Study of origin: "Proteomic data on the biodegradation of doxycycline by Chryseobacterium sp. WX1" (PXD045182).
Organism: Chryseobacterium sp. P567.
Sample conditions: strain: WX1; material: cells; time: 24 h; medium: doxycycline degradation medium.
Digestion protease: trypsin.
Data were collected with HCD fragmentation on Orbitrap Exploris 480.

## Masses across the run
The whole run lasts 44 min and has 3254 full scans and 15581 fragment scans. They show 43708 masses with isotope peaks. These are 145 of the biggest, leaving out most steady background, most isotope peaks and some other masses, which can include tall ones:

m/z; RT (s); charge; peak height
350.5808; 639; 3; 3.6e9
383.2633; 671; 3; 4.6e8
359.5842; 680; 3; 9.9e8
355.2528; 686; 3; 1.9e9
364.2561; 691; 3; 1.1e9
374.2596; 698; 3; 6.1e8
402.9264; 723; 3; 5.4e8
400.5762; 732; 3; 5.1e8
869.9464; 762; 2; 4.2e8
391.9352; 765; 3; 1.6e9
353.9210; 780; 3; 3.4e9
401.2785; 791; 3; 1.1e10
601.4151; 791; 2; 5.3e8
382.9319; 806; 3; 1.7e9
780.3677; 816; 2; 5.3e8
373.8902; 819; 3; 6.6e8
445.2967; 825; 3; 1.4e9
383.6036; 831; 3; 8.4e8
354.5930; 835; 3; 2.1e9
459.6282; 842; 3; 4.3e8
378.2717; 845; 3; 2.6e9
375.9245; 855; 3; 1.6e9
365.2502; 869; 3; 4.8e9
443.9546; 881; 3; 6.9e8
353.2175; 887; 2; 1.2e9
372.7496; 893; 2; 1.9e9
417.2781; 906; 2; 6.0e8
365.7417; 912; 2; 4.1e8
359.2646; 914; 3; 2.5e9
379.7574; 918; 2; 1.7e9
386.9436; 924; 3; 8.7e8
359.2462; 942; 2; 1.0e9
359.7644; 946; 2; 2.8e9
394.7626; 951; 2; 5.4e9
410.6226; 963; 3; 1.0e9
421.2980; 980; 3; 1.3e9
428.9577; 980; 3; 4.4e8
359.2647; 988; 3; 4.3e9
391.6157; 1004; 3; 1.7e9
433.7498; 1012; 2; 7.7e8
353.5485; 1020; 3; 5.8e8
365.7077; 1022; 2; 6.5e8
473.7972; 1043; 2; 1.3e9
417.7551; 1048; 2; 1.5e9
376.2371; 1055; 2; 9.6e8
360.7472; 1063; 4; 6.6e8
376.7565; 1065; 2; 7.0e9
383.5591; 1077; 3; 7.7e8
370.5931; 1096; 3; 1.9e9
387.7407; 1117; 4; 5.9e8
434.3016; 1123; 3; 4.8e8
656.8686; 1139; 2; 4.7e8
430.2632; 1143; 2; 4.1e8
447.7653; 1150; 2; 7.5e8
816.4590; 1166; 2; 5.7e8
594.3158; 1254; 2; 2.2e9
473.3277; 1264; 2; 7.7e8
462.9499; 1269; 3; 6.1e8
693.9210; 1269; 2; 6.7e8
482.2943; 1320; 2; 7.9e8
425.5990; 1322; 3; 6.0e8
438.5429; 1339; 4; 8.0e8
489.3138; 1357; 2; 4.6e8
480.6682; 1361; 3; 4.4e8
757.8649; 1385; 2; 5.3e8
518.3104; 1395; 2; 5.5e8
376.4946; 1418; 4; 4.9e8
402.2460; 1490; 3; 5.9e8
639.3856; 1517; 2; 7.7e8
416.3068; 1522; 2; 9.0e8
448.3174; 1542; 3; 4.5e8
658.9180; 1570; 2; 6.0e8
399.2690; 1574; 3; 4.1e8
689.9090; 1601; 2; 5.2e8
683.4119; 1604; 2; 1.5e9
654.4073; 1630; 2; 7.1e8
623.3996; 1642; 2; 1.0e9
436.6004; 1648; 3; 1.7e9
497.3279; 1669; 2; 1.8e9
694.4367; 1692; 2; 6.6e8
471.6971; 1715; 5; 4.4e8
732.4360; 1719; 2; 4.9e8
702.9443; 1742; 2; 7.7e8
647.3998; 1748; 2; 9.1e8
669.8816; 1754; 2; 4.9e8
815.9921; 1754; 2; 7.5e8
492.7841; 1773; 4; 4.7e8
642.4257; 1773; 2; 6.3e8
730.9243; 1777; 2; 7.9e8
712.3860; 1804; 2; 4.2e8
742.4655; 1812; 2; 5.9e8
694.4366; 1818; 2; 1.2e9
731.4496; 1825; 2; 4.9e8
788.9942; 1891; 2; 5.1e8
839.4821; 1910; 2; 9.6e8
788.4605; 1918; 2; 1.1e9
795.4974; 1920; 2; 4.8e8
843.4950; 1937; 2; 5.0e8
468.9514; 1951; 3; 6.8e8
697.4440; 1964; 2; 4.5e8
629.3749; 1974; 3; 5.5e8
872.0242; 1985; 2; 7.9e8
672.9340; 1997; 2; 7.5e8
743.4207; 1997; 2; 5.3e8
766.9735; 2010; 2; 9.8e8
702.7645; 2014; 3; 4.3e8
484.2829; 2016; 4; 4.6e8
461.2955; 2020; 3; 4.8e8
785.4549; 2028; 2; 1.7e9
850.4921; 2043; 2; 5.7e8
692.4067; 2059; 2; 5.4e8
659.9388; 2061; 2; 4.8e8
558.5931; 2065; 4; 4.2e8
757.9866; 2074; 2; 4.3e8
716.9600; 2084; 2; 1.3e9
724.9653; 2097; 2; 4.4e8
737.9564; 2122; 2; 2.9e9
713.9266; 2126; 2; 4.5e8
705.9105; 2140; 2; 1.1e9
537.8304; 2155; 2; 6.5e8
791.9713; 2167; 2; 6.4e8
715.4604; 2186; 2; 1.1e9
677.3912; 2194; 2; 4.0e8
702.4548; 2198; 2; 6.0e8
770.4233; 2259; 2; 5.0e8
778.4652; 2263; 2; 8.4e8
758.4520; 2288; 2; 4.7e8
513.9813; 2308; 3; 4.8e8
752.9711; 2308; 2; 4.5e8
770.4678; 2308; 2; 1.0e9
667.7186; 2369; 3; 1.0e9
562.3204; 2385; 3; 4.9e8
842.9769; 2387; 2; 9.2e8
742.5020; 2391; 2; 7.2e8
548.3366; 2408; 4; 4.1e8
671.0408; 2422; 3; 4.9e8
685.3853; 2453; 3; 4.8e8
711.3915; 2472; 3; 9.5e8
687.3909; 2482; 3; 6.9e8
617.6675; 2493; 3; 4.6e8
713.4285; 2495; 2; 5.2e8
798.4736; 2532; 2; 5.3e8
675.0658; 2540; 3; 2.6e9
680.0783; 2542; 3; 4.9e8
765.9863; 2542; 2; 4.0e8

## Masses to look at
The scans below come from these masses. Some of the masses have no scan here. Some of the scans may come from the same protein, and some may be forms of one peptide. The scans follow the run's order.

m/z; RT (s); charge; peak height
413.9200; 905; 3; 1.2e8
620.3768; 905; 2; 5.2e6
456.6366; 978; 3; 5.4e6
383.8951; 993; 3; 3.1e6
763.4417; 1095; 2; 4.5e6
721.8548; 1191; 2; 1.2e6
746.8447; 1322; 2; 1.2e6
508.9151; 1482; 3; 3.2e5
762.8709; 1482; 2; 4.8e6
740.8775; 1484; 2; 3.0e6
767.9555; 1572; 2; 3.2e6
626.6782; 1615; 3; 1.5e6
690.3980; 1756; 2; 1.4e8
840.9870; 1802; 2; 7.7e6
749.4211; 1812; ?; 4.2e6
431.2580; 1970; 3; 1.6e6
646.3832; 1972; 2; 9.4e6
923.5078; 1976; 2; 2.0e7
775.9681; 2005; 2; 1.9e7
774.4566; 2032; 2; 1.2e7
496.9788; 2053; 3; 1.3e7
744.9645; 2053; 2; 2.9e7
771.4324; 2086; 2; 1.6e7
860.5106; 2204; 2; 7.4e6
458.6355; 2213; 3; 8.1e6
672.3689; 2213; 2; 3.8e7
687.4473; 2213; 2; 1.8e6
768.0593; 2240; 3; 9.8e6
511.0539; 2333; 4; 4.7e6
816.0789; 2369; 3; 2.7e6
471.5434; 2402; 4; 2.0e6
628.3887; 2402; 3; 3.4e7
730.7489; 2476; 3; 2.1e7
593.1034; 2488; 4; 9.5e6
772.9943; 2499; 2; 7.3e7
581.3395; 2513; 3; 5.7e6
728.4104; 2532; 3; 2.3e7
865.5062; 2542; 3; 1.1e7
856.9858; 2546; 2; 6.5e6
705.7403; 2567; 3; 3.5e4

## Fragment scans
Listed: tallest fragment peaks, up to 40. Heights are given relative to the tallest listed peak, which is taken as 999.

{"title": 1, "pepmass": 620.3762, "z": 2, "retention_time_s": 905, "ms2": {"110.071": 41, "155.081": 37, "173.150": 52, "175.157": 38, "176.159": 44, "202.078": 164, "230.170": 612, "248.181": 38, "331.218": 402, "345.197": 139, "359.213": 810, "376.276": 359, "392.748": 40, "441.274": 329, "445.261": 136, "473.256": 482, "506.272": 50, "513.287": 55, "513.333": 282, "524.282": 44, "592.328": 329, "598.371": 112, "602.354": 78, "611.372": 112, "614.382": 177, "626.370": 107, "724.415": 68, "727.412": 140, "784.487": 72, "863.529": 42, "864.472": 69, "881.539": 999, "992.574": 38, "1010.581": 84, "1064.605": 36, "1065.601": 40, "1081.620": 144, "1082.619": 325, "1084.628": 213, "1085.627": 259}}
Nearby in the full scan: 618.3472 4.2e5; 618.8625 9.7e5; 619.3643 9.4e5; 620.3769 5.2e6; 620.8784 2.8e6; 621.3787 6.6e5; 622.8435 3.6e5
Assignments:
- y1, 376.276
- y2, 513.333
- y3, 614.382
- y5, 784.487
- y5^2, 392.748
- y6, 881.539
- y6^2, 441.274
- b1, 359.213
- b3, 513.287
- b4, 626.370
- b5, 727.412
- b6, 864.472
- y6-H2O, 863.529
- a1, 331.218
- precursor-H2O^2, 611.372
- int(PG), 155.081
- int(PGLTH), 506.272
- Imm-H, 110.071
- intact tag, 230.170
Likeliest peptide: [TMT6plex]-EPGLTHK[TMT6plex]
Match confidence: 99%

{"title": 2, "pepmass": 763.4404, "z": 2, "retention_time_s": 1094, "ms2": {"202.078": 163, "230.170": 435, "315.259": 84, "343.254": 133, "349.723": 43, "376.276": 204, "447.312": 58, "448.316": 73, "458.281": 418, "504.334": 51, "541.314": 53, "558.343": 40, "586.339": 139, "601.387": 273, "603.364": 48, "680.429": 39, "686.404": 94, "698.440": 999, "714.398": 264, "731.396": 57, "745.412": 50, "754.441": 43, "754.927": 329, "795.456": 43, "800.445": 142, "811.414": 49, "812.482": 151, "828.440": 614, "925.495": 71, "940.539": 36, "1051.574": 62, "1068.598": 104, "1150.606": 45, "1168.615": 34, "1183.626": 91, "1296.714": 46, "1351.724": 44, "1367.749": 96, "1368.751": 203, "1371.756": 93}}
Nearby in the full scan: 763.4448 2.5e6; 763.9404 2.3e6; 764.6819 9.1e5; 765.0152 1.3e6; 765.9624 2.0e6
Assignments:
- y1, 376.276
- y2, 504.334
- y3, 601.387
- y4, 698.440
- y4^2, 349.723
- y5, 812.482
- y6, 940.539
- y7, 1068.598
- y8, 1183.626
- b1, 343.254
- b2, 458.281
- b3, 586.339
- b4, 714.398
- b5, 828.440
- b6, 925.495
- b8, 1150.606
- y4-H2O, 680.429
- y5-NH3, 795.456
- y7-NH3, 1051.574
- b5-NH3, 811.414
- a1, 315.259
- a3, 558.343
- a4, 686.404
- a5, 800.445
- precursor-H2O^2, 754.441
- precursor-NH3^2, 754.927
- intact tag, 230.170
Likeliest peptide: [TMT6plex]-LDQQNPPQK[TMT6plex]
Match confidence: 99%

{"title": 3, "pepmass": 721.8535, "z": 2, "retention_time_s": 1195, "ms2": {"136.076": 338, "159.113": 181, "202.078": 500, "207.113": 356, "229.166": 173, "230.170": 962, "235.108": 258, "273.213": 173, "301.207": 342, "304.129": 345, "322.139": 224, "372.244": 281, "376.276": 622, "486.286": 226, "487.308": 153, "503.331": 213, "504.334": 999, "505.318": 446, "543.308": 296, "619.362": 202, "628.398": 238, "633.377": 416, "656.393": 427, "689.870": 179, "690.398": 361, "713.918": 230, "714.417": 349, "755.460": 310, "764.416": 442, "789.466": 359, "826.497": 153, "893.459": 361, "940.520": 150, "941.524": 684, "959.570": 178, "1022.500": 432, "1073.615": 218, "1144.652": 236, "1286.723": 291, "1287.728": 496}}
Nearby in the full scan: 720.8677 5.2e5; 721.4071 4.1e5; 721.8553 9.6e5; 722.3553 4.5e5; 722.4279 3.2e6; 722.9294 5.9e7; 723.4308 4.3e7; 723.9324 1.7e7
Assignments:
- y1, 376.276
- y2, 505.318
- y3, 633.377
- y4, 764.416
- y5, 893.459
- y6, 1022.500
- b2, 235.108
- b3, 322.139
- y2-H2O, 487.308
- b3-H2O, 304.129
- a2, 207.113
- Imm-Y, 136.076
- intact tag, 230.170
Likeliest peptide: AYSVEEMQEK[TMT6plex]
Match confidence: 99%

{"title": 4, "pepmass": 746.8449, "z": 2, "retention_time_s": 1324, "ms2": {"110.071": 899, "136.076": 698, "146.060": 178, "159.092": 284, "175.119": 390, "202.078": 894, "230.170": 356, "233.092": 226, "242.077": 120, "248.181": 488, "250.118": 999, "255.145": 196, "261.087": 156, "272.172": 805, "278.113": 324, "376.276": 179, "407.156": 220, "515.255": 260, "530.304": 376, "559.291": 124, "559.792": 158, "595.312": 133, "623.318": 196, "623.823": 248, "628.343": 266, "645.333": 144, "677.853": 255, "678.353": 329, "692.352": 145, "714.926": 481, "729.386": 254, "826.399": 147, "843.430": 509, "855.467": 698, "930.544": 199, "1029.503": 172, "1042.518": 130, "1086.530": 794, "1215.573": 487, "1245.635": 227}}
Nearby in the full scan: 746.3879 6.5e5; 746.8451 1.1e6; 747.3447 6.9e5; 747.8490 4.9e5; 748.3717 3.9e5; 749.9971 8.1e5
Assignments:
- y1, 175.119
- y2, 272.172
- y4, 515.255
- y5, 628.343
- y6, 729.386
- y7, 843.430
- y8, 1029.503
- y9, 1086.530
- y10, 1215.573
- b2, 278.113
- b3, 407.156
- y2-NH3, 255.145
- y7-NH3, 826.399
- b2-NH3, 261.087
- a2, 250.118
- Imm-Y, 136.076
- Imm-W, 159.092
Likeliest peptide: NYEGWNTINEPR
Match confidence: 99%

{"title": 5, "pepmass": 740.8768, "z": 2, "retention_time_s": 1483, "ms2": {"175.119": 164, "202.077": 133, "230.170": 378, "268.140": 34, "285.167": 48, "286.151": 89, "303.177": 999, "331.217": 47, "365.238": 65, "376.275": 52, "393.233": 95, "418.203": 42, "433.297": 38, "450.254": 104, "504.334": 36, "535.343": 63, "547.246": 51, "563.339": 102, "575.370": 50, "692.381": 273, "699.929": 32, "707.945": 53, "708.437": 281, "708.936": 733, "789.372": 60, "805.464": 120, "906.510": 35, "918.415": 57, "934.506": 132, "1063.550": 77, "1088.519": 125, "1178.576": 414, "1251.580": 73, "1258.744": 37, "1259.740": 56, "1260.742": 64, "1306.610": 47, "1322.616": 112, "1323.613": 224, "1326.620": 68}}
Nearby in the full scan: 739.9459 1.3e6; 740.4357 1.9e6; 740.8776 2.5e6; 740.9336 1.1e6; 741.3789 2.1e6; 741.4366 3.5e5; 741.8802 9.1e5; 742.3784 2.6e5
Assignments:
- y1, 175.119
- y2, 303.177
- y3, 418.203
- y4, 547.246
- y6, 789.372
- y7, 918.415
- y9, 1088.519
- b1, 393.233
- b2, 450.254
- b3, 563.339
- b4, 692.381
- b5, 805.464
- b6, 934.506
- b7, 1063.550
- b8, 1178.576
- y2-H2O, 285.167
- y2-NH3, 286.151
- a1, 365.238
- a3, 535.343
- a6, 906.510
- intact tag, 230.170
Likeliest peptide: [TMT6plex]-YGIEIEEDQR
Match confidence: 99%

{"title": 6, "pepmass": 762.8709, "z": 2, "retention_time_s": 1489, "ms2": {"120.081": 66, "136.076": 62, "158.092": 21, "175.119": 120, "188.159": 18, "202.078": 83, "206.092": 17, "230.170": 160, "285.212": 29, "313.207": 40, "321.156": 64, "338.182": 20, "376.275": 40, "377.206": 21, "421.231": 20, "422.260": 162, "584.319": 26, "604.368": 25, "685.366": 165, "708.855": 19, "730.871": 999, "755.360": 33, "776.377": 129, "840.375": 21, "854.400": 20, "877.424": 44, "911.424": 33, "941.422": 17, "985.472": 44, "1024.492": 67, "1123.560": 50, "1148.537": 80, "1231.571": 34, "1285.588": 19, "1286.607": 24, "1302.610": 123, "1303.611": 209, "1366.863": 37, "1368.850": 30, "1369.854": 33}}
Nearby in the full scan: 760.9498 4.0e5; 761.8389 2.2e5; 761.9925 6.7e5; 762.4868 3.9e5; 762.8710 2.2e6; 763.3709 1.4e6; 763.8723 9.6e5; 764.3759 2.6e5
Assignments:
- y1, 175.119
- y2, 338.182
- y4, 584.319
- y5, 685.366
- y8, 985.472
- y9, 1148.537
- b1, 377.206
- b5, 840.375
- b6, 941.422
- y1-NH3, 158.092
- y2-NH3, 321.156
- y7-NH3, 911.424
- b5-CH4SO, 776.377
- b6-CH4SO, 877.424
- b7-CH4SO, 1024.492
- b8-CH4SO, 1123.560
- precursor-CH4SO^2, 730.871
- Imm-F, 120.081
- Imm-Y, 136.076
- intact tag, 230.170
Likeliest peptide: [TMT6plex]-M[Oxidation]YGQDTFVYR
Match confidence: 99%

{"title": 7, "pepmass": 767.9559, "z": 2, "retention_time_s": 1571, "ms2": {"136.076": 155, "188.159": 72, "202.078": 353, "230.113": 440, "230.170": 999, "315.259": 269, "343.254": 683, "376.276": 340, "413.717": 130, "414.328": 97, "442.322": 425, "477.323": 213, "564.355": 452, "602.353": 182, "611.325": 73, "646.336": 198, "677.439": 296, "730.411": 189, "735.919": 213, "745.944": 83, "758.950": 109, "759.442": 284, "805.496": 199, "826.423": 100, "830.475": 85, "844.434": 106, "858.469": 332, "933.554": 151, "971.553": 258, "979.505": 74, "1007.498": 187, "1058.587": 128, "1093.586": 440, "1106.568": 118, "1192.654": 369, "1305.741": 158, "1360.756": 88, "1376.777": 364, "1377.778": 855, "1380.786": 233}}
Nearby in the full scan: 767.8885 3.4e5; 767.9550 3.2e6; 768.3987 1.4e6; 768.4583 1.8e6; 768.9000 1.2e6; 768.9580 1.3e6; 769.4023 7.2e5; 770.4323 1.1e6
Assignments:
- y1, 376.276
- y2, 477.323
- y3, 564.355
- y4, 677.439
- y5, 805.496
- y6, 933.554
- y7, 1093.586
- y8, 1192.654
- b1, 343.254
- b2, 442.322
- b3, 602.353
- b4, 730.411
- b5, 858.469
- b6, 971.553
- b7, 1058.587
- a1, 315.259
- a2, 414.328
- a5, 830.475
- precursor-H2O^2, 758.950
- precursor-NH3^2, 759.442
- intact tag, 230.170
Likeliest peptide: [TMT6plex]-LVC[Carbamidomethyl]QQLSTK[TMT6plex]
Match confidence: 99%

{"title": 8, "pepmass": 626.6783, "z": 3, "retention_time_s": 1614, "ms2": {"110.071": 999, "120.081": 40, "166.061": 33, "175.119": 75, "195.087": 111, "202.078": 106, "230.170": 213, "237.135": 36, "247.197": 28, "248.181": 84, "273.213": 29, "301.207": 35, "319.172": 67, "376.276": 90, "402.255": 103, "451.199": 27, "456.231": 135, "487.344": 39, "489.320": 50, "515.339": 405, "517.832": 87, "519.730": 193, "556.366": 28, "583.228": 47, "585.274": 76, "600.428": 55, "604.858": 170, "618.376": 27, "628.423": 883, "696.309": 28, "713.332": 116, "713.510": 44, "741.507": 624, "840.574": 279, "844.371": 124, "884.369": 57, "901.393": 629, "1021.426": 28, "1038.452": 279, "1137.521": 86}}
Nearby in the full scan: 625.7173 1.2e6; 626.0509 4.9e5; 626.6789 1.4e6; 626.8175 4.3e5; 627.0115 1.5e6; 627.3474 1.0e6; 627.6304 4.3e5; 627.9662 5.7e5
Assignments:
- y1, 175.119
- y3, 319.172
- y4, 456.231
- y5, 585.274
- y6, 713.332
- y7, 844.371
- y8, 901.393
- y8^2, 451.199
- y9, 1038.452
- y9^2, 519.730
- y10, 1137.521
- b1, 301.207
- b2, 402.255
- b3, 515.339
- b4, 628.423
- b5, 741.507
- b6, 840.574
- b7^2, 489.320
- b8^2, 517.832
- y6-NH3, 696.309
- y8-NH3, 884.369
- y9-NH3, 1021.426
- a1, 273.213
- a3, 487.344
- a4, 600.428
- a5, 713.510
- int(HG), 195.087
- int(VH), 237.135
- Imm-H, 110.071
- intact tag, 230.170
Likeliest peptide: [TMT6plex]-ATLLIVHGMQEHSGR
Match confidence: 99%

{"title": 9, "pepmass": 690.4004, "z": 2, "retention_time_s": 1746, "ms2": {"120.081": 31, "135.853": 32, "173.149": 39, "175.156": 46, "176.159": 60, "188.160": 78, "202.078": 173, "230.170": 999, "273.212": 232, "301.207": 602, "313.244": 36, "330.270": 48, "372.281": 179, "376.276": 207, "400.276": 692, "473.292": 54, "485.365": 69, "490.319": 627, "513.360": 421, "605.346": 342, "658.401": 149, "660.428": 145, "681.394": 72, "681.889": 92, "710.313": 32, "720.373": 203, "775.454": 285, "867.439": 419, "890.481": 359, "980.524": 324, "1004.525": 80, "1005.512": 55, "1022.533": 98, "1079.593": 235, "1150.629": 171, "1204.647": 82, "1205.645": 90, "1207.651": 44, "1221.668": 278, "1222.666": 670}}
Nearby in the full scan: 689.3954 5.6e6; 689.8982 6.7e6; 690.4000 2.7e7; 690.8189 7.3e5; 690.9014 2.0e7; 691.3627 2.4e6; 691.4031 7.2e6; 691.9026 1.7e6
Assignments:
- y1, 376.276
- y2, 490.319
- y3, 605.346
- y4, 720.373
- y5, 867.439
- y6, 980.524
- y7, 1079.593
- b1, 301.207
- b2, 400.276
- b3, 513.360
- b4, 660.428
- b5, 775.454
- b6, 890.481
- b7, 1004.525
- y2-NH3, 473.292
- a1, 273.212
- a2, 372.281
- a3, 485.365
- precursor-H2O^2, 681.394
- precursor-NH3^2, 681.889
- Imm-F, 120.081
- intact tag, 230.170
Likeliest peptide: [TMT6plex]-AVIFDDNK[TMT6plex]
Match confidence: 99%

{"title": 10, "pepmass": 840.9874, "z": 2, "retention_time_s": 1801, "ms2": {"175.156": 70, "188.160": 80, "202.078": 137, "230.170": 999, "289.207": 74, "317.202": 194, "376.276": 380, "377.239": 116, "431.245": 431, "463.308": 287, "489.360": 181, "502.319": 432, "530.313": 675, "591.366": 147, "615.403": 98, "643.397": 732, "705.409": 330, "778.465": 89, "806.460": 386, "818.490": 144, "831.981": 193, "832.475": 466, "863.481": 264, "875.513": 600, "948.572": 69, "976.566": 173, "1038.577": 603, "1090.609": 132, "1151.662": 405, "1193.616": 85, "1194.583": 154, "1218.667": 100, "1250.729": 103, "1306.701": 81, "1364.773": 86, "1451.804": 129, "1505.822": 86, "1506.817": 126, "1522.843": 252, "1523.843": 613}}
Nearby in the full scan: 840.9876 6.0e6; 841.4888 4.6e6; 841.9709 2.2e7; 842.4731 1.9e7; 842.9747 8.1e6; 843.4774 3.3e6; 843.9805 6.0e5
Assignments:
- y1, 376.276
- y2, 463.308
- y3, 591.366
- y4, 705.409
- y5, 818.490
- y6, 875.513
- y7, 1038.577
- y8, 1151.662
- y9, 1250.729
- y10, 1364.773
- b1, 317.202
- b2, 431.245
- b3, 530.313
- b4, 643.397
- b5, 806.460
- b6, 863.481
- b7, 976.566
- b8, 1090.609
- b9, 1218.667
- a1, 289.207
- a3, 502.319
- a4, 615.403
- a5, 778.465
- a7, 948.572
- precursor-H2O^2, 831.981
- precursor-NH3^2, 832.475
- intact tag, 230.170
Likeliest peptide: [TMT6plex]-SNVLYGLNQSK[TMT6plex]
Match confidence: 99%

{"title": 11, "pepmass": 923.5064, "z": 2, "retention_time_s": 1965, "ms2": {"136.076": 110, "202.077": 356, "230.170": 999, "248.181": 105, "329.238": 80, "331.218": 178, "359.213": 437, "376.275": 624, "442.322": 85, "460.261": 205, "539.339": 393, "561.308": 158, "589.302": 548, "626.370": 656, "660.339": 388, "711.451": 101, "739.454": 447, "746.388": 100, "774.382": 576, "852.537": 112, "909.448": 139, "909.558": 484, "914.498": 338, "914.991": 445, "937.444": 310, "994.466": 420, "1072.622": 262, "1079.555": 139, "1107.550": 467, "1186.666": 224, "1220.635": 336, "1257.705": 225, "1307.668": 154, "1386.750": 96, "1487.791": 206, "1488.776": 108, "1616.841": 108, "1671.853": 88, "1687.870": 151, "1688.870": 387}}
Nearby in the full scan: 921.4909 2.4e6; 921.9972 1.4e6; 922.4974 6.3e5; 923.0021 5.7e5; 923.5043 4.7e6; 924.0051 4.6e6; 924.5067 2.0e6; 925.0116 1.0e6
Assignments:
- y1, 376.275
- y2, 539.339
- y3, 626.370
- y4, 739.454
- y5, 852.537
- y6, 909.558
- y7, 1072.622
- y8, 1186.666
- y9, 1257.705
- y10, 1386.750
- y11, 1487.791
- b1, 359.213
- b2, 460.261
- b3, 589.302
- b4, 660.339
- b5, 774.382
- b6, 937.444
- b7, 994.466
- b8, 1107.550
- b9, 1220.635
- b10, 1307.668
- a1, 331.218
- a3, 561.308
- a5, 746.388
- a6, 909.448
- a8, 1079.555
- precursor-H2O^2, 914.498
- precursor-NH3^2, 914.991
- Imm-Y, 136.076
- intact tag, 230.170
Likeliest peptide: [TMT6plex]-ETEANYGLLSYK[TMT6plex]
Match confidence: 99%

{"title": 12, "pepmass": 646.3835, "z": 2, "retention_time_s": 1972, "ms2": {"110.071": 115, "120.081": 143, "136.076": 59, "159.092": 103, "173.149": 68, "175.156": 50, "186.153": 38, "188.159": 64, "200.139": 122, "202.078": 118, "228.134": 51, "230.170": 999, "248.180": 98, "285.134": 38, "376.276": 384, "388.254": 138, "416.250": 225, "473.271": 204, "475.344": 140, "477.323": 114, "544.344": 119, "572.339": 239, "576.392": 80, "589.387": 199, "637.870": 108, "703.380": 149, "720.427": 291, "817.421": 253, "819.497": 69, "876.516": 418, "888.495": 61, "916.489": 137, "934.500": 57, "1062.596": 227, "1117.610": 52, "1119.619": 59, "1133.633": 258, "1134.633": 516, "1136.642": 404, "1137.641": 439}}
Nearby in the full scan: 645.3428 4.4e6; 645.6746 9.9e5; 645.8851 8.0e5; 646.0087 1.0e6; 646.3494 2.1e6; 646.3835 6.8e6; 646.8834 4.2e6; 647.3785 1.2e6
Assignments:
- y1, 376.276
- y2, 475.344
- y3, 589.387
- y4, 720.427
- y5, 819.497
- y6, 876.516
- b1, 416.250
- b2, 473.271
- b3, 572.339
- b4, 703.380
- b5, 817.421
- b6, 916.489
- a1, 388.254
- a3, 544.344
- a6, 888.495
- precursor-NH3^2, 637.870
- Imm-W, 159.092
- intact tag, 230.170
Likeliest peptide: [TMT6plex]-WGVMNVK[TMT6plex]
Match confidence: 99%

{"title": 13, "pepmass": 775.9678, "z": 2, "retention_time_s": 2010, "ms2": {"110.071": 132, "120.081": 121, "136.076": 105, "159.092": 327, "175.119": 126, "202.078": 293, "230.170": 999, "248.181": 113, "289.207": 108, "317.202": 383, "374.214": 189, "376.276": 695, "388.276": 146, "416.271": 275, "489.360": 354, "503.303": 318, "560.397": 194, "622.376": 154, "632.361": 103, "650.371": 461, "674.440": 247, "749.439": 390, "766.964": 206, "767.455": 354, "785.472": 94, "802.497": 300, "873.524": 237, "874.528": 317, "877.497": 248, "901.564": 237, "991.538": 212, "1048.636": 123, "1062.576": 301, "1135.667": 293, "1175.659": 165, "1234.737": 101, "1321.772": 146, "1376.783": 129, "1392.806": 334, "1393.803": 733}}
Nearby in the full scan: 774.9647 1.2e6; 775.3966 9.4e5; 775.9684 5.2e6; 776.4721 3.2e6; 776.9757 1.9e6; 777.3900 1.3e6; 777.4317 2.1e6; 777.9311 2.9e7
Assignments:
- y1, 376.276
- y2, 489.360
- y3, 560.397
- y4, 674.440
- y5, 802.497
- y6, 901.564
- y7, 1048.636
- y8, 1135.667
- y9, 1234.737
- b1, 317.202
- b2, 416.271
- b3, 503.303
- b4, 650.371
- b5, 749.439
- b6, 877.497
- b7, 991.538
- b8, 1062.576
- b9, 1175.659
- y5-NH3, 785.472
- b4-H2O, 632.361
- a1, 289.207
- a2, 388.276
- a4, 622.376
- precursor-H2O^2, 766.964
- precursor-NH3^2, 767.455
- Imm-F, 120.081
- intact tag, 230.170
Likeliest peptide: [TMT6plex]-SVSFVQNALK[TMT6plex]
Match confidence: 99%

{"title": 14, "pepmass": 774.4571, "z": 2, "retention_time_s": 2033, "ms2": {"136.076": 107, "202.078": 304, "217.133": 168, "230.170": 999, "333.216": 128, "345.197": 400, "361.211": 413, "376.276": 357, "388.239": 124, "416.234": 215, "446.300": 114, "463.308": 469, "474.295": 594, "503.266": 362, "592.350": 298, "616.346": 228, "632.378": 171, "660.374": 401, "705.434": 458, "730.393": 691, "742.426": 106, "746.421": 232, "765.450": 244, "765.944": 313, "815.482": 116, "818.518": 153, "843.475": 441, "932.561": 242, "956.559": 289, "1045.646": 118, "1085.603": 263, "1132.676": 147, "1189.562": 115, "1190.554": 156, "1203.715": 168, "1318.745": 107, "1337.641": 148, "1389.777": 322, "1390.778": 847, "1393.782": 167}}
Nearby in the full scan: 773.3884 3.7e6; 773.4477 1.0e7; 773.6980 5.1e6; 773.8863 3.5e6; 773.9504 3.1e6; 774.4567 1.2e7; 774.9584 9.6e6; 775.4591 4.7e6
Assignments:
- y1, 376.276
- y2, 463.308
- y3, 592.350
- y4, 705.434
- y5, 818.518
- y6, 932.561
- y7, 1045.646
- y8, 1132.676
- y9, 1203.715
- b1, 345.197
- b2, 416.234
- b3, 503.266
- b4, 616.346
- b5, 730.393
- b6, 843.475
- b7, 956.559
- b8, 1085.603
- a2, 388.239
- a6, 815.482
- precursor-H2O^2, 765.450
- precursor-NH3^2, 765.944
- intact tag, 230.170
Likeliest peptide: [TMT6plex]-DASLNILESK[TMT6plex]
Match confidence: 99%

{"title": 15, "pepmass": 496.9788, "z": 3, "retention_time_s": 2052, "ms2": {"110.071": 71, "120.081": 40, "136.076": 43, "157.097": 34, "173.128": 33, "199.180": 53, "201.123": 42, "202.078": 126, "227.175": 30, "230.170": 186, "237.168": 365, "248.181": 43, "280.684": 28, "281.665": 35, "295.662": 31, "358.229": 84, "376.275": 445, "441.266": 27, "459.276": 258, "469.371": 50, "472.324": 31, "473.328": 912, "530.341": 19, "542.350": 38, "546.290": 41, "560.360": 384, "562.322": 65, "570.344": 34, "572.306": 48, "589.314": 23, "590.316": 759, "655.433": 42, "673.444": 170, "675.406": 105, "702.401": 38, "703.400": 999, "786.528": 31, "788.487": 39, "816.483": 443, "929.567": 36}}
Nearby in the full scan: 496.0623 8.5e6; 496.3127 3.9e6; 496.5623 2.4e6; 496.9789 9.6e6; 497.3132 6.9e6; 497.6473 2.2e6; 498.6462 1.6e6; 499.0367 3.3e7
Assignments:
- y1, 376.275
- y2, 473.328
- y2^2, 237.168
- y3, 560.360
- y3^2, 280.684
- y4, 673.444
- y5, 786.528
- b1, 358.229
- b2, 459.276
- b3, 590.316
- b4, 703.400
- b5, 816.483
- b6, 929.567
- y3-H2O, 542.350
- y4-H2O, 655.433
- b2-H2O, 441.266
- b3-H2O, 572.306
- a3, 562.322
- a4, 675.406
- a5, 788.487
- int(LS-CO), 173.128
- int(II-CO), 199.180
- int(LS), 201.123
- int(II), 227.175
- intact tag, 230.170
Likeliest peptide: [TMT6plex]-QTMIILSPK[TMT6plex]
Match confidence: 99%

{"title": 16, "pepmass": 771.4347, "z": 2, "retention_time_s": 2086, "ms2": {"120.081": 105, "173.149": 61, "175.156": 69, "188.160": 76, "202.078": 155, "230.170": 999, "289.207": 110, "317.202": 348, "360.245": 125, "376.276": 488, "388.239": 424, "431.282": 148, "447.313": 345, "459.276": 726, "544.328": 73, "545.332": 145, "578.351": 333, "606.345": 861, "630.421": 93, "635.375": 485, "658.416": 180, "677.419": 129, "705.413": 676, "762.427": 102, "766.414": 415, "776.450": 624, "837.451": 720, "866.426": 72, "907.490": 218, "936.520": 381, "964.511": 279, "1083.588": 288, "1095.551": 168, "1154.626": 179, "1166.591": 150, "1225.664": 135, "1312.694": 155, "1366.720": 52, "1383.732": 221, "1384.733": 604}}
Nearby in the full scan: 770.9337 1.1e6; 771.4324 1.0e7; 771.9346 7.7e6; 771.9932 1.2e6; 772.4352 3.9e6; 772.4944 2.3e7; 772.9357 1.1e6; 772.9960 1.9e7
Assignments:
- y1, 376.276
- y2, 447.313
- y3, 578.351
- y4, 635.375
- y5, 766.414
- y6, 837.451
- y7, 936.520
- y8, 1083.588
- y9, 1154.626
- y10, 1225.664
- b1, 317.202
- b2, 388.239
- b3, 459.276
- b4, 606.345
- b5, 705.413
- b6, 776.450
- b7, 907.490
- b8, 964.511
- b9, 1095.551
- b10, 1166.591
- a1, 289.207
- a2, 360.245
- a3, 431.282
- a5, 677.419
- precursor-H2O^2, 762.427
- Imm-F, 120.081
- intact tag, 230.170
Likeliest peptide: [TMT6plex]-SAAFVAMGMAK[TMT6plex]
Match confidence: 99%

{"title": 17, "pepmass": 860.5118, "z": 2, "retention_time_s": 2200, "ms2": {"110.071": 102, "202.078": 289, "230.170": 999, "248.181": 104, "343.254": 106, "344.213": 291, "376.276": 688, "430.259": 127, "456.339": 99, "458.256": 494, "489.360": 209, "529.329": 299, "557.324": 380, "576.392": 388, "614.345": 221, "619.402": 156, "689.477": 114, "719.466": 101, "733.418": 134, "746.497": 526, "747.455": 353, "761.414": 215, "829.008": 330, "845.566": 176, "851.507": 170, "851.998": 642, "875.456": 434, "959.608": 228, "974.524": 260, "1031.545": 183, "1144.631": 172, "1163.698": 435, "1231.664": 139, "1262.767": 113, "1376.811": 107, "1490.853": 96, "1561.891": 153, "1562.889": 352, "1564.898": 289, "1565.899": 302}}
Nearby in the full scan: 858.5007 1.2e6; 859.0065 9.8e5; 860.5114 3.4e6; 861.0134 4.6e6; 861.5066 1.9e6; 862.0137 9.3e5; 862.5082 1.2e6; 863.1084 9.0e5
Assignments:
- y1, 376.276
- y2, 489.360
- y3, 576.392
- y4, 689.477
- y5, 746.497
- y6, 845.566
- y7, 959.608
- y9, 1163.698
- y10, 1262.767
- y11, 1376.811
- b1, 344.213
- b2, 458.256
- b3, 557.324
- b4, 614.345
- b5, 761.414
- b6, 875.456
- b7, 974.524
- b8, 1031.545
- b9, 1144.631
- b10, 1231.664
- a2, 430.259
- a3, 529.329
- a5, 733.418
- precursor-H2O^2, 851.507
- precursor-NH3^2, 851.998
- intact tag, 230.170
Likeliest peptide: [TMT6plex]-NNVGFNVGLSLK[TMT6plex]
Match confidence: 99%

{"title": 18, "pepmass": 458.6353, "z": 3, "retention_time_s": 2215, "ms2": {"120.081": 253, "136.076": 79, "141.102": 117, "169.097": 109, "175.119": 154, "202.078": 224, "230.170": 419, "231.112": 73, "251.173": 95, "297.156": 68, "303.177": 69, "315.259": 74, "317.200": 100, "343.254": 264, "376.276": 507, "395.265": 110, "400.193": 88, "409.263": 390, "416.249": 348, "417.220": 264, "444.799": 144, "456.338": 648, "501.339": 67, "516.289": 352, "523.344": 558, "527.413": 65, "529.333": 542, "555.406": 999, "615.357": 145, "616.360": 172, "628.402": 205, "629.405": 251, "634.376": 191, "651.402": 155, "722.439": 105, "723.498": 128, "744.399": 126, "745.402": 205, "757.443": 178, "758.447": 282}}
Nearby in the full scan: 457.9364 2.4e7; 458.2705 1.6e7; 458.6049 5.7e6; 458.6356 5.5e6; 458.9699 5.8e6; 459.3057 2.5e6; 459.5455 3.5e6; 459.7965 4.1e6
Assignments:
- y1, 376.276
- y2, 523.344
- y3, 651.402
- y4, 722.439
- b1, 343.254
- b2, 456.338
- b3, 555.406
- b5, 723.498
- y3-NH3, 634.376
- a1, 315.259
- a3, 527.413
- int(PA-CO), 141.102
- int(PA), 169.097
- int(PAQ), 297.156
- Imm-F, 120.081
- intact tag, 230.170
Likeliest peptide: [TMT6plex]-IIVPAQFK[TMT6plex]
Match confidence: 99%

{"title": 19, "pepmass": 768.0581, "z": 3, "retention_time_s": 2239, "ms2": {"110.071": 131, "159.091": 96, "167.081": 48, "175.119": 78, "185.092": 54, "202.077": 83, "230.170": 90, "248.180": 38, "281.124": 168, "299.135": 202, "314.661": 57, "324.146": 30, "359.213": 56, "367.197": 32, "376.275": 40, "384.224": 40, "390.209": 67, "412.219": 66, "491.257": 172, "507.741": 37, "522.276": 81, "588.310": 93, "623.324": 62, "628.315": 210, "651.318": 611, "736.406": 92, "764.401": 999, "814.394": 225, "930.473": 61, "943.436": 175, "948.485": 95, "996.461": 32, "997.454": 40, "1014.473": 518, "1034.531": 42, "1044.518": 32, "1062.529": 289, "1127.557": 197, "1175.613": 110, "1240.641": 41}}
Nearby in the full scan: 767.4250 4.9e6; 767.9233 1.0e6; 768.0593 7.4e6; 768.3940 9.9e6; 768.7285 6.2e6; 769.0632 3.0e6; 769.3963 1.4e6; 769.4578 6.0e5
Assignments:
- y1, 175.119
- y3, 390.209
- y4, 491.257
- y5, 628.315
- y5^2, 314.661
- y6, 814.394
- y7, 943.436
- y8, 1014.473
- y8^2, 507.741
- y9, 1127.557
- y10, 1240.641
- b1, 359.213
- b2, 522.276
- b3, 651.318
- b4, 764.401
- b6, 948.485
- b7, 1062.529
- b8, 1175.613
- y8-H2O, 996.461
- y8-NH3, 997.454
- b6-H2O, 930.473
- b7-H2O, 1044.518
- a3, 623.324
- a4, 736.406
- a7, 1034.531
- int(PS-H2O), 167.081
- int(PS), 185.092
- int(PSN-H2O), 281.124
- int(PSN), 299.135
- int(WH), 324.146
- int(IPSN), 412.219
- Imm-H, 110.071
- Imm-W, 159.091
- intact tag, 230.170
Likeliest peptide: [TMT6plex]-EYEIPSNLIAEWHTSQR
Match confidence: 99%

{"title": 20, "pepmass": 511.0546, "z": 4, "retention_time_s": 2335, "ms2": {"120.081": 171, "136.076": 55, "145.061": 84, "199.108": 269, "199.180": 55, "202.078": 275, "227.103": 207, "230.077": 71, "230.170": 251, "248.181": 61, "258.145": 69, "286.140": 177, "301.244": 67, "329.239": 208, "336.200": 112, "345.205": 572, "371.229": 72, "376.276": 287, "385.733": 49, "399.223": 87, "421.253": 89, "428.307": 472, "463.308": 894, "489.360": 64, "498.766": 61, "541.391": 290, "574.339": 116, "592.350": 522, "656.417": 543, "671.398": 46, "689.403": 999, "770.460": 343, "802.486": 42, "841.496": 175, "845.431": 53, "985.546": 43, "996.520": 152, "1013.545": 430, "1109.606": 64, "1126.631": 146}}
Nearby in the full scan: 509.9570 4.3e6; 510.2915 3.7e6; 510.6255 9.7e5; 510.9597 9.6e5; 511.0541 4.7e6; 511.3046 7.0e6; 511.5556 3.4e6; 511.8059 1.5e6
Assignments:
- y1, 376.276
- y2, 463.308
- y3, 592.350
- y4, 689.403
- y4^2, 345.205
- y5, 802.486
- b1, 329.239
- b2, 428.307
- b3, 541.391
- b4, 656.417
- b5, 770.460
- b6, 841.496
- b8, 1013.545
- b9, 1126.631
- y3-H2O, 574.339
- y4-H2O, 671.398
- y4-H2O^2, 336.200
- b8-NH3, 996.520
- b9-NH3, 1109.606
- a1, 301.244
- a8, 985.546
- int(PE-CO), 199.108
- int(PE), 227.103
- int(DN), 230.077
- int(N[Deamidated]GL), 286.140
- int(N[Deamidated]GLL), 399.223
- intact tag, 230.170
Likeliest peptide: [TMT6plex]-VVLDNAN[Deamidated]GLLIPESK[TMT6plex]
Match confidence: 90%

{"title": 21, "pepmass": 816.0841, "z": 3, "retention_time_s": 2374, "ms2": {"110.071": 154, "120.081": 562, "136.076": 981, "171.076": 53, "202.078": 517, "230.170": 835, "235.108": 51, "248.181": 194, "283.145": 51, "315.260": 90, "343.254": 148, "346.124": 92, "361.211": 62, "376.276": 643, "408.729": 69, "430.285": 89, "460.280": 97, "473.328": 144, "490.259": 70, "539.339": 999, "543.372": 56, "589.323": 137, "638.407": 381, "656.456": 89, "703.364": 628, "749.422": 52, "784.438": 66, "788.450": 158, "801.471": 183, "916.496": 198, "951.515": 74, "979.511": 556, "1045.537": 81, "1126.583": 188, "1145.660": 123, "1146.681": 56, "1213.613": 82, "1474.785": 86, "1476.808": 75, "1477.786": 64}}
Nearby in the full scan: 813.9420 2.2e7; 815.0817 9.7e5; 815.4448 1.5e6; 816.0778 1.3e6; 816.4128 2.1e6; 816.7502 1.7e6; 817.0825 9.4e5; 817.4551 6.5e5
Assignments:
- y1, 376.276
- y2, 539.339
- y3, 638.407
- y4, 801.471
- y5, 916.496
- y6, 1045.537
- b1, 361.211
- b2, 460.280
- b3, 589.323
- b4, 703.364
- b6, 979.511
- b7, 1126.583
- b8, 1213.613
- y4-NH3, 784.438
- a6, 951.515
- int(FS), 235.108
- int(TED), 346.124
- Imm-F, 120.081
- Imm-Y, 136.076
- intact tag, 230.170
Likeliest peptide: [TMT6plex]-MVENLYFSSTEDYVYK[TMT6plex]
Match confidence: 90%

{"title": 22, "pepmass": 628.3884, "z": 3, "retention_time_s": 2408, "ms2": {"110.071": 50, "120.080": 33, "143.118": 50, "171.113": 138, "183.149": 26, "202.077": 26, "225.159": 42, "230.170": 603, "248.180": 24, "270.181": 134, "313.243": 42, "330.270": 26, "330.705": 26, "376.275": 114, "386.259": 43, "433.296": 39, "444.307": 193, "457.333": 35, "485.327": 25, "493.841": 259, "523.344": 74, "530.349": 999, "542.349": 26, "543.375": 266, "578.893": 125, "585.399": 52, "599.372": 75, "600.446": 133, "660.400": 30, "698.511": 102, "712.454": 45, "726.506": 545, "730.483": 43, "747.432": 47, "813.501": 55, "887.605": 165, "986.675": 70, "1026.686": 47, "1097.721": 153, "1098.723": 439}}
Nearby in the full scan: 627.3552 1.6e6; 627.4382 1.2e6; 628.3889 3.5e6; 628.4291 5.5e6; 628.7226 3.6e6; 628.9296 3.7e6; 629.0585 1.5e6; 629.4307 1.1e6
Assignments:
- y1, 376.275
- y2, 523.344
- y3, 660.400
- y3^2, 330.705
- y4, 747.432
- b4, 542.349
- b5, 599.372
- b6, 712.454
- b7, 813.501
- Imm-H, 110.071
- Imm-F, 120.080
- intact tag, 230.170
Likeliest peptide: [TMT6plex]-AAGIGITPILSHFK[TMT6plex]
Match confidence: 90%

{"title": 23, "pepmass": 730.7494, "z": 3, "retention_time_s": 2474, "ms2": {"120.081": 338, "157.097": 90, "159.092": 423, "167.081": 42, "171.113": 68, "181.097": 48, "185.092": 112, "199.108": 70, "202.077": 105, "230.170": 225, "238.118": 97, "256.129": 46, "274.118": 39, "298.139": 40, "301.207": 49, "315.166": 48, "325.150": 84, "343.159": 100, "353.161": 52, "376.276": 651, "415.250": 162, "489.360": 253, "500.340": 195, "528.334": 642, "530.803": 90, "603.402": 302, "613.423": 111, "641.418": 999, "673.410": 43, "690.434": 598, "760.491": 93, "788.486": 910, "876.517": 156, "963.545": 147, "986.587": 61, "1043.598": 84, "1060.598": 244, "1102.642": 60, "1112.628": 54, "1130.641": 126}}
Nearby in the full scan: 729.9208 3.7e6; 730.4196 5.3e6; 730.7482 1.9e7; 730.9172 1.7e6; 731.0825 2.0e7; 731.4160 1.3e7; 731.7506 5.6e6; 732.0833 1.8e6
Assignments:
- y1, 376.276
- y2, 489.360
- y3, 603.402
- y4, 690.434
- y5, 876.517
- y6, 963.545
- y7, 1060.598
- y7^2, 530.803
- b1, 301.207
- b2, 415.250
- b3, 528.334
- b4, 641.418
- b5, 788.486
- b7, 986.587
- b9, 1130.641
- y4-NH3, 673.410
- b9-H2O, 1112.628
- a3, 500.340
- a4, 613.423
- a5, 760.491
- a9, 1102.642
- int(SP-CO), 157.097
- int(SP-H2O), 167.081
- int(PT-CO), 171.113
- int(PT-H2O), 181.097
- int(SP), 185.092
- int(PT), 199.108
- int(PTG-H2O), 238.118
- int(PTG), 256.129
- int(SW), 274.118
- int(SNI), 315.166
- int(PTGS), 343.159
- Imm-F, 120.081
- Imm-W, 159.092
- intact tag, 230.170
Likeliest peptide: [TMT6plex]-ANIIFPTGSPSWSNIK[TMT6plex]
Match confidence: 50%
Other candidates: [TMT6plex]-ANLIFPTGSPSWSNIK[TMT6plex] [50%]
Leucine and isoleucine cannot be told apart here.

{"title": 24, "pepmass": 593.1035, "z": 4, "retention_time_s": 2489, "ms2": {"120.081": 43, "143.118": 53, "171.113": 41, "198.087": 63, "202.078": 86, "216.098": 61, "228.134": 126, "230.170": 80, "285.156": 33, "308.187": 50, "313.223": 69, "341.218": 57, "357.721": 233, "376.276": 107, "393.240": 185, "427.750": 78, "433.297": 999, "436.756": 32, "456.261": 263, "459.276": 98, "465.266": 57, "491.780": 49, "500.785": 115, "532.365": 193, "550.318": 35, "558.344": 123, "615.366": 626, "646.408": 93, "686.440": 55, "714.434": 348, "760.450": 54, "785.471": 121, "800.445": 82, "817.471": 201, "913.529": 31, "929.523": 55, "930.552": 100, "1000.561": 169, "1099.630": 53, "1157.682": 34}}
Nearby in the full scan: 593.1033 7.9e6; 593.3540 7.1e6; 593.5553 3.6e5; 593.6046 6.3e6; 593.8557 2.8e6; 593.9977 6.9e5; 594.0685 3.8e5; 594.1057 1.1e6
Assignments:
- y1, 376.276
- y2, 433.297
- y3, 532.365
- y4, 646.408
- y5, 760.450
- y6, 817.471
- y7, 930.552
- y10, 1157.682
- b3, 459.276
- b4, 558.344
- b5, 615.366
- b6, 714.434
- b7, 785.471
- b9, 929.523
- b10, 1000.561
- b11, 1099.630
- y6-NH3, 800.445
- y7-NH3, 913.529
- a6, 686.440
- int(AV-CO), 143.118
- int(AV), 171.113
- int(ASG-H2O), 198.087
- int(ASG), 216.098
- int(AVG), 228.134
- int(LGN), 285.156
- int(GAVL), 341.218
- intact tag, 230.170
Likeliest peptide: [TMT6plex]-GTAVGVASGAVLGGILGNNVGK[TMT6plex]
Match confidence: 50%
Other candidates: [TMT6plex]-GTAVGVASGAVIGGILGNNVGK[TMT6plex] [50%]
Leucine and isoleucine cannot be told apart here.

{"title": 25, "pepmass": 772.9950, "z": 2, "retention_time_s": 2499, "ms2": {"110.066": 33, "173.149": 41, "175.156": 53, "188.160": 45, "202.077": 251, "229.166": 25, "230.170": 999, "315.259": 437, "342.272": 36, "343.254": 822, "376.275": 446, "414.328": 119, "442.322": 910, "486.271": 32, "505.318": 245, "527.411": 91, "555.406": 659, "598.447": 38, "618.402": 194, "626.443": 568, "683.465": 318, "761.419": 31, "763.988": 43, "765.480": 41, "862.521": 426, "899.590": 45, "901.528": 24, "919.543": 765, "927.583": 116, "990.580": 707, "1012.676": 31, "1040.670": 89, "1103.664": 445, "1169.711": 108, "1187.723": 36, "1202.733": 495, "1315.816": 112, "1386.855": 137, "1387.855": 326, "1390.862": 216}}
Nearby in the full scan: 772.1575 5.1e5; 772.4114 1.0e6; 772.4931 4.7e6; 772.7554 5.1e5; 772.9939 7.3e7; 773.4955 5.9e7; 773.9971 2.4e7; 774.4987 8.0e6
Assignments:
- y1, 376.275
- y2, 505.318
- y3, 618.402
- y5, 862.521
- y6, 919.543
- y7, 990.580
- y8, 1103.664
- y9, 1202.733
- b1, 343.254
- b2, 442.322
- b3, 555.406
- b4, 626.443
- b5, 683.465
- b7, 927.583
- b8, 1040.670
- b9, 1169.711
- y6-H2O, 901.528
- a1, 315.259
- a2, 414.328
- a3, 527.411
- a4, 598.447
- a7, 899.590
- a8, 1012.676
- precursor-H2O^2, 763.988
- intact tag, 230.170
Likeliest peptide: [TMT6plex]-IVIAGPFLEK[TMT6plex]
Match confidence: 60%
Other candidates: [TMT6plex]-IIVAGPFLEK[TMT6plex] [15%]
Two adjacent residues could be the other way round.

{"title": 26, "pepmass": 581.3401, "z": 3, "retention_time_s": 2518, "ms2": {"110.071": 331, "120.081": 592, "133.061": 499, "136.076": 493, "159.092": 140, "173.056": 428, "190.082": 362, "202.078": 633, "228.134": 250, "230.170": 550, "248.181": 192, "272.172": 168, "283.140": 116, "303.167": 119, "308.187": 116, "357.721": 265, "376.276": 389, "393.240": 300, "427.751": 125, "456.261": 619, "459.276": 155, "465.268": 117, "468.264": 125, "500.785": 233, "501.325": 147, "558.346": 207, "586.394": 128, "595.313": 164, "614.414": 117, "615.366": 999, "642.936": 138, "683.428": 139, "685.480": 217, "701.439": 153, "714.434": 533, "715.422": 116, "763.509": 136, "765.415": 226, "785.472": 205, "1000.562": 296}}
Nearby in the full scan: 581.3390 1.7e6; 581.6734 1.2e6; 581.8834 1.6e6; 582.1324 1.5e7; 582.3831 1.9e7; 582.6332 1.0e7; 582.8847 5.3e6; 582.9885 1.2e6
Assignments:
- y1, 133.061
- y2, 190.082
- y3, 303.167
- b3, 459.276
- b4, 558.346
- b5, 615.366
- b6, 714.434
- b7, 785.472
- b10, 1000.562
- y2-NH3, 173.056
- int(AVG), 228.134
- intact tag, 230.170
Likeliest peptide: [TMT6plex]-GTAVGVASGAVLGGILGN
Match confidence: 50%
Other candidates: [TMT6plex]-GTAVGVASGAVIGGILGN [50%]
Leucine and isoleucine cannot be told apart here.

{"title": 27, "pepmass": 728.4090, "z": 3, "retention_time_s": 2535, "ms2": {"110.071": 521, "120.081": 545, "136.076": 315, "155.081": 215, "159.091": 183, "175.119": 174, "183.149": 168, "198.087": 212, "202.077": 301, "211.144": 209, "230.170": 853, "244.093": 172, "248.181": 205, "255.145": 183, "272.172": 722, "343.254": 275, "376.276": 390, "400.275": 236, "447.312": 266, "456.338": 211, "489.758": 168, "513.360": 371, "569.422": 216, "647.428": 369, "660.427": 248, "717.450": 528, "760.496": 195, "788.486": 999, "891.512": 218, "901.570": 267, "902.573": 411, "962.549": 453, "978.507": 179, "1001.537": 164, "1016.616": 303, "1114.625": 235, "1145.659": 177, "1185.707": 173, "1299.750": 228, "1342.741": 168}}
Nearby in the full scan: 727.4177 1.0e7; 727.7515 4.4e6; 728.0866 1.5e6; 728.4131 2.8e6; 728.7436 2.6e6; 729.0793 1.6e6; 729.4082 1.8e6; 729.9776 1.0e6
Assignments:
- y1, 376.276
- y2, 447.312
- y4, 647.428
- b7, 978.507
- Imm-F, 120.081
- intact tag, 230.170
Likeliest peptide: [TMT6plex]-GFELSNTMLNSISLAK[TMT6plex]
Match confidence: 75%

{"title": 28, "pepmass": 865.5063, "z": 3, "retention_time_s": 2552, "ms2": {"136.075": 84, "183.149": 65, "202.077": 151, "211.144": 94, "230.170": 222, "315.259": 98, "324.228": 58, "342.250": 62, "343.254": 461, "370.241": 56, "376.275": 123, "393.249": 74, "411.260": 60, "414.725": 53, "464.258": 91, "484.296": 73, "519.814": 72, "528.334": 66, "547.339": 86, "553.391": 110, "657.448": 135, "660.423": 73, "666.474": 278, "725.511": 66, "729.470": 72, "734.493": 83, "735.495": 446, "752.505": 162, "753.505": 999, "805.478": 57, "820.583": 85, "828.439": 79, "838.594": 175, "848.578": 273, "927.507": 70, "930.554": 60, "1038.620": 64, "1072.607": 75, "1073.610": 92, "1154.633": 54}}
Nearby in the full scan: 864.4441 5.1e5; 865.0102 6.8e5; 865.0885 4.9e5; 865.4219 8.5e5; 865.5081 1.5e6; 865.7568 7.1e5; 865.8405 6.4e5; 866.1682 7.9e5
Assignments:
- y1, 376.275
- y3, 547.339
- y4, 660.423
- y7, 930.554
- b8, 828.439
- b9, 927.507
- b12, 1154.633
- intact tag, 230.170
Likeliest peptide: [TMT6plex]-GGN[Deamidated]GAIGAVLGGIIGGVAGNVIGNK[TMT6plex]
Match confidence: 80%

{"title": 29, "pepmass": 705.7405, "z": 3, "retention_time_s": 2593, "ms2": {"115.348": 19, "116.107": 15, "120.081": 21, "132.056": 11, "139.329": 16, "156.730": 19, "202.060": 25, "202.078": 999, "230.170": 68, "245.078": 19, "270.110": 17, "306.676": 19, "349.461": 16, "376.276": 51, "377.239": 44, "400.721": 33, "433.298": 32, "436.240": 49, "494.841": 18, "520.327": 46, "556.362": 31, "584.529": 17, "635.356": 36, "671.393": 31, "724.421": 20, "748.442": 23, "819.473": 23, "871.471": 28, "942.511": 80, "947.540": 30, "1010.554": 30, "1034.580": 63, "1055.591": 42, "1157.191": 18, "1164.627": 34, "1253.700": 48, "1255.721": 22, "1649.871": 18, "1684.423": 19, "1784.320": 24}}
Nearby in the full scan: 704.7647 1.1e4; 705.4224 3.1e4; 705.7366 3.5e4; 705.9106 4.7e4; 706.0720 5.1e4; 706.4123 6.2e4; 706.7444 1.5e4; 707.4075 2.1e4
Assignments:
- y1, 376.276
- y2, 433.298
- y3, 520.327
- y4, 635.356
- y5, 748.442
- y6, 819.473
- y7, 947.540
- b4, 556.362
- b5, 671.393
- b7, 871.471
- b8, 942.511
- b9, 1055.591
- intact tag, 230.170
Likeliest peptide: [TMT6plex]-GGVIDEAALIQALDSGK[TMT6plex]
Match confidence: 99%

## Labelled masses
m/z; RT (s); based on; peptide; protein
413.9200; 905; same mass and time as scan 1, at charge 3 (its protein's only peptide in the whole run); [TMT6plex]-EPGLTHK[TMT6plex]; Dihydroorotase (A0A411DSK7) (rests on one peptide)
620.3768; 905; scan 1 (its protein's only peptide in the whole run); [TMT6plex]-EPGLTHK[TMT6plex]; Dihydroorotase (A0A411DSK7) (rests on one peptide)
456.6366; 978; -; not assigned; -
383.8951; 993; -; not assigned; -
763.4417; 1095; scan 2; [TMT6plex]-LDQQNPPQK[TMT6plex]; G-D-S-L family lipolytic protein (A0A411DM09)
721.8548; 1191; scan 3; AYSVEEMQEK[TMT6plex]; Uncharacterized protein (A0A411DQI2)
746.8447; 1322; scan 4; NYEGWNTINEPR; DUF4835 family protein (A0A411DPA6)
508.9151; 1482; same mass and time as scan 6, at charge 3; [TMT6plex]-M[Oxidation]YGQDTFVYR; Uncharacterized protein (A0A411DQI2)
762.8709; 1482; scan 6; [TMT6plex]-M[Oxidation]YGQDTFVYR; Uncharacterized protein (A0A411DQI2)
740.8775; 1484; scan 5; [TMT6plex]-YGIEIEEDQR; dnaG
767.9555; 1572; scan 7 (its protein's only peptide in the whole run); [TMT6plex]-LVC[Carbamidomethyl]QQLSTK[TMT6plex]; Response regulator transcription factor (A0A411DIM9) (rests on one peptide)
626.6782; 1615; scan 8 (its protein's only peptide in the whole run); [TMT6plex]-ATLLIVHGMQEHSGR; Alpha/beta fold hydrolase (A0A411DQW9) (rests on one peptide)
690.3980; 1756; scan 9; [TMT6plex]-AVIFDDNK[TMT6plex]; Efflux RND transporter periplasmic adaptor subunit (A0A411DI33)
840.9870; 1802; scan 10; [TMT6plex]-SNVLYGLNQSK[TMT6plex]; dnaG
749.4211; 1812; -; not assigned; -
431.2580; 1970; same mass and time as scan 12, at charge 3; [TMT6plex]-WGVMNVK[TMT6plex]; WG repeat-containing protein (A0A411DIK7)
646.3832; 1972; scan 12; [TMT6plex]-WGVMNVK[TMT6plex]; WG repeat-containing protein (A0A411DIK7)
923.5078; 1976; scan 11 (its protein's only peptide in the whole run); [TMT6plex]-ETEANYGLLSYK[TMT6plex]; Lipoprotein (A0A411DJB2) (rests on one peptide)
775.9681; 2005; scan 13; [TMT6plex]-SVSFVQNALK[TMT6plex]; dnaG
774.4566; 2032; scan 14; [TMT6plex]-DASLNILESK[TMT6plex]; Rrf2 family transcriptional regulator (A0A411DLW6)
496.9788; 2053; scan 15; [TMT6plex]-QTMIILSPK[TMT6plex]; DUF4835 family protein (A0A411DPA6)
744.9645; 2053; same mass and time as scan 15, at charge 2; [TMT6plex]-QTMIILSPK[TMT6plex]; DUF4835 family protein (A0A411DPA6)
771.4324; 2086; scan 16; [TMT6plex]-SAAFVAMGMAK[TMT6plex]; menD
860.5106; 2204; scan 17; [TMT6plex]-NNVGFNVGLSLK[TMT6plex]; Outer membrane protein beta-barrel domain-containing protein (A0A411DP24)
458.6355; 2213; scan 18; [TMT6plex]-IIVPAQFK[TMT6plex]; WG repeat-containing protein (A0A411DIK7)
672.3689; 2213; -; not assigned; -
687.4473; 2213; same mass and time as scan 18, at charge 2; [TMT6plex]-IIVPAQFK[TMT6plex]; WG repeat-containing protein (A0A411DIK7)
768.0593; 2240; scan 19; [TMT6plex]-EYEIPSNLIAEWHTSQR; menD
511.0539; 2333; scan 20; [TMT6plex]-VVLDNAN[Deamidated]GLLIPESK[TMT6plex]; Efflux RND transporter periplasmic adaptor subunit (A0A411DI33)
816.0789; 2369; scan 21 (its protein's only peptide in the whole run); [TMT6plex]-MVENLYFSSTEDYVYK[TMT6plex]; Lipoprotein (A0A411DP01) (rests on one peptide)
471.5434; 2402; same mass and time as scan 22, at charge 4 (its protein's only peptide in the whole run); [TMT6plex]-AAGIGITPILSHFK[TMT6plex]; Oxidoreductase (A0A0N0ZUK2) (rests on one peptide)
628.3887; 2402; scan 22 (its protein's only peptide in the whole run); [TMT6plex]-AAGIGITPILSHFK[TMT6plex]; Oxidoreductase (A0A0N0ZUK2) (rests on one peptide)
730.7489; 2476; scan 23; [TMT6plex]-ANIIFPTGSPSWSNIK[TMT6plex] (I or L uncertain); Outer membrane protein beta-barrel domain-containing protein (A0A411DP24)
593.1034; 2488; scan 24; [TMT6plex]-GTAVGVASGAVLGGILGNNVGK[TMT6plex] (I or L uncertain); OmpA family protein (A0A1N7NAS6)
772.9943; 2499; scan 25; [TMT6plex]-IVIAGPFLEK[TMT6plex] (uncertain); -
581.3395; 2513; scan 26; [TMT6plex]-GTAVGVASGAVLGGILGN (I or L uncertain); OmpA family protein (A0A1N7NAS6)
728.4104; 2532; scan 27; [TMT6plex]-GFELSNTMLNSISLAK[TMT6plex] (uncertain); Efflux RND transporter periplasmic adaptor subunit (A0A411DI33), if the peptide is right
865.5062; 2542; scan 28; [TMT6plex]-GGN[Deamidated]GAIGAVLGGIIGGVAGNVIGNK[TMT6plex] (uncertain); a variant or close relative of OmpA family protein (A0A1N7NAS6), if the peptide is right
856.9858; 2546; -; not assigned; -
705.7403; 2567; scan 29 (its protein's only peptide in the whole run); [TMT6plex]-GGVIDEAALIQALDSGK[TMT6plex]; 3-phosphoglycerate dehydrogenase (A0A411DM41) (rests on one peptide)

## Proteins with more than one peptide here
- Scans 3 and 6: 2 peptides of Uncharacterized protein (EU348_16240, A0A411DQI2, Chryseobacterium indologenes). These scans cover residues 113-122 and 301-310 of its 584 residues.
- Scans 4 and 15: 2 peptides of DUF4835 family protein (EU348_13575, A0A411DPA6, Chryseobacterium indologenes). These scans cover residues 177-188 and 282-290 of its 301 residues.
- Scans 5, 10 and 13: 3 peptides of DNA primase (dnaG, A0A411DQK6, Chryseobacterium indologenes). These scans cover residues 90-99, 246-256 and 399-408 of its 663 residues.
- Scans 9 and 20: 2 peptides of Efflux RND transporter periplasmic adaptor subunit (EU348_02270, A0A411DI33, Chryseobacterium indologenes). These scans cover residues 267-281 and 301-308 of its 361 residues. Scan 27 may belong here too.
- Scans 12 and 18: 2 peptides of WG repeat-containing protein (EU348_03120, A0A411DIK7, Chryseobacterium indologenes). These scans cover residues 42-49 and 167-173 of its 323 residues.
- Scans 16 and 19: 2 peptides of 2-succinyl-5-enolpyruvyl-6-hydroxy-3-cyclohexene-1-carboxylate synthase (menD, A0A411DP98, Chryseobacterium indologenes). These scans cover residues 56-66 and 196-212 of its 556 residues.
- Scans 17 and 23: 2 peptides of Outer membrane protein beta-barrel domain-containing protein (EU348_13410, A0A411DP24, Chryseobacterium indologenes). These scans cover residues 26-41 and 54-65 of its 203 residues.
- Scans 24 and 26: 2 peptides of OmpA family protein (CRDW_37480, A0A1N7NAS6, Chryseobacterium gambrini). These scans cover residues 34-55 of its 229 residues. Scan 28 may belong here too.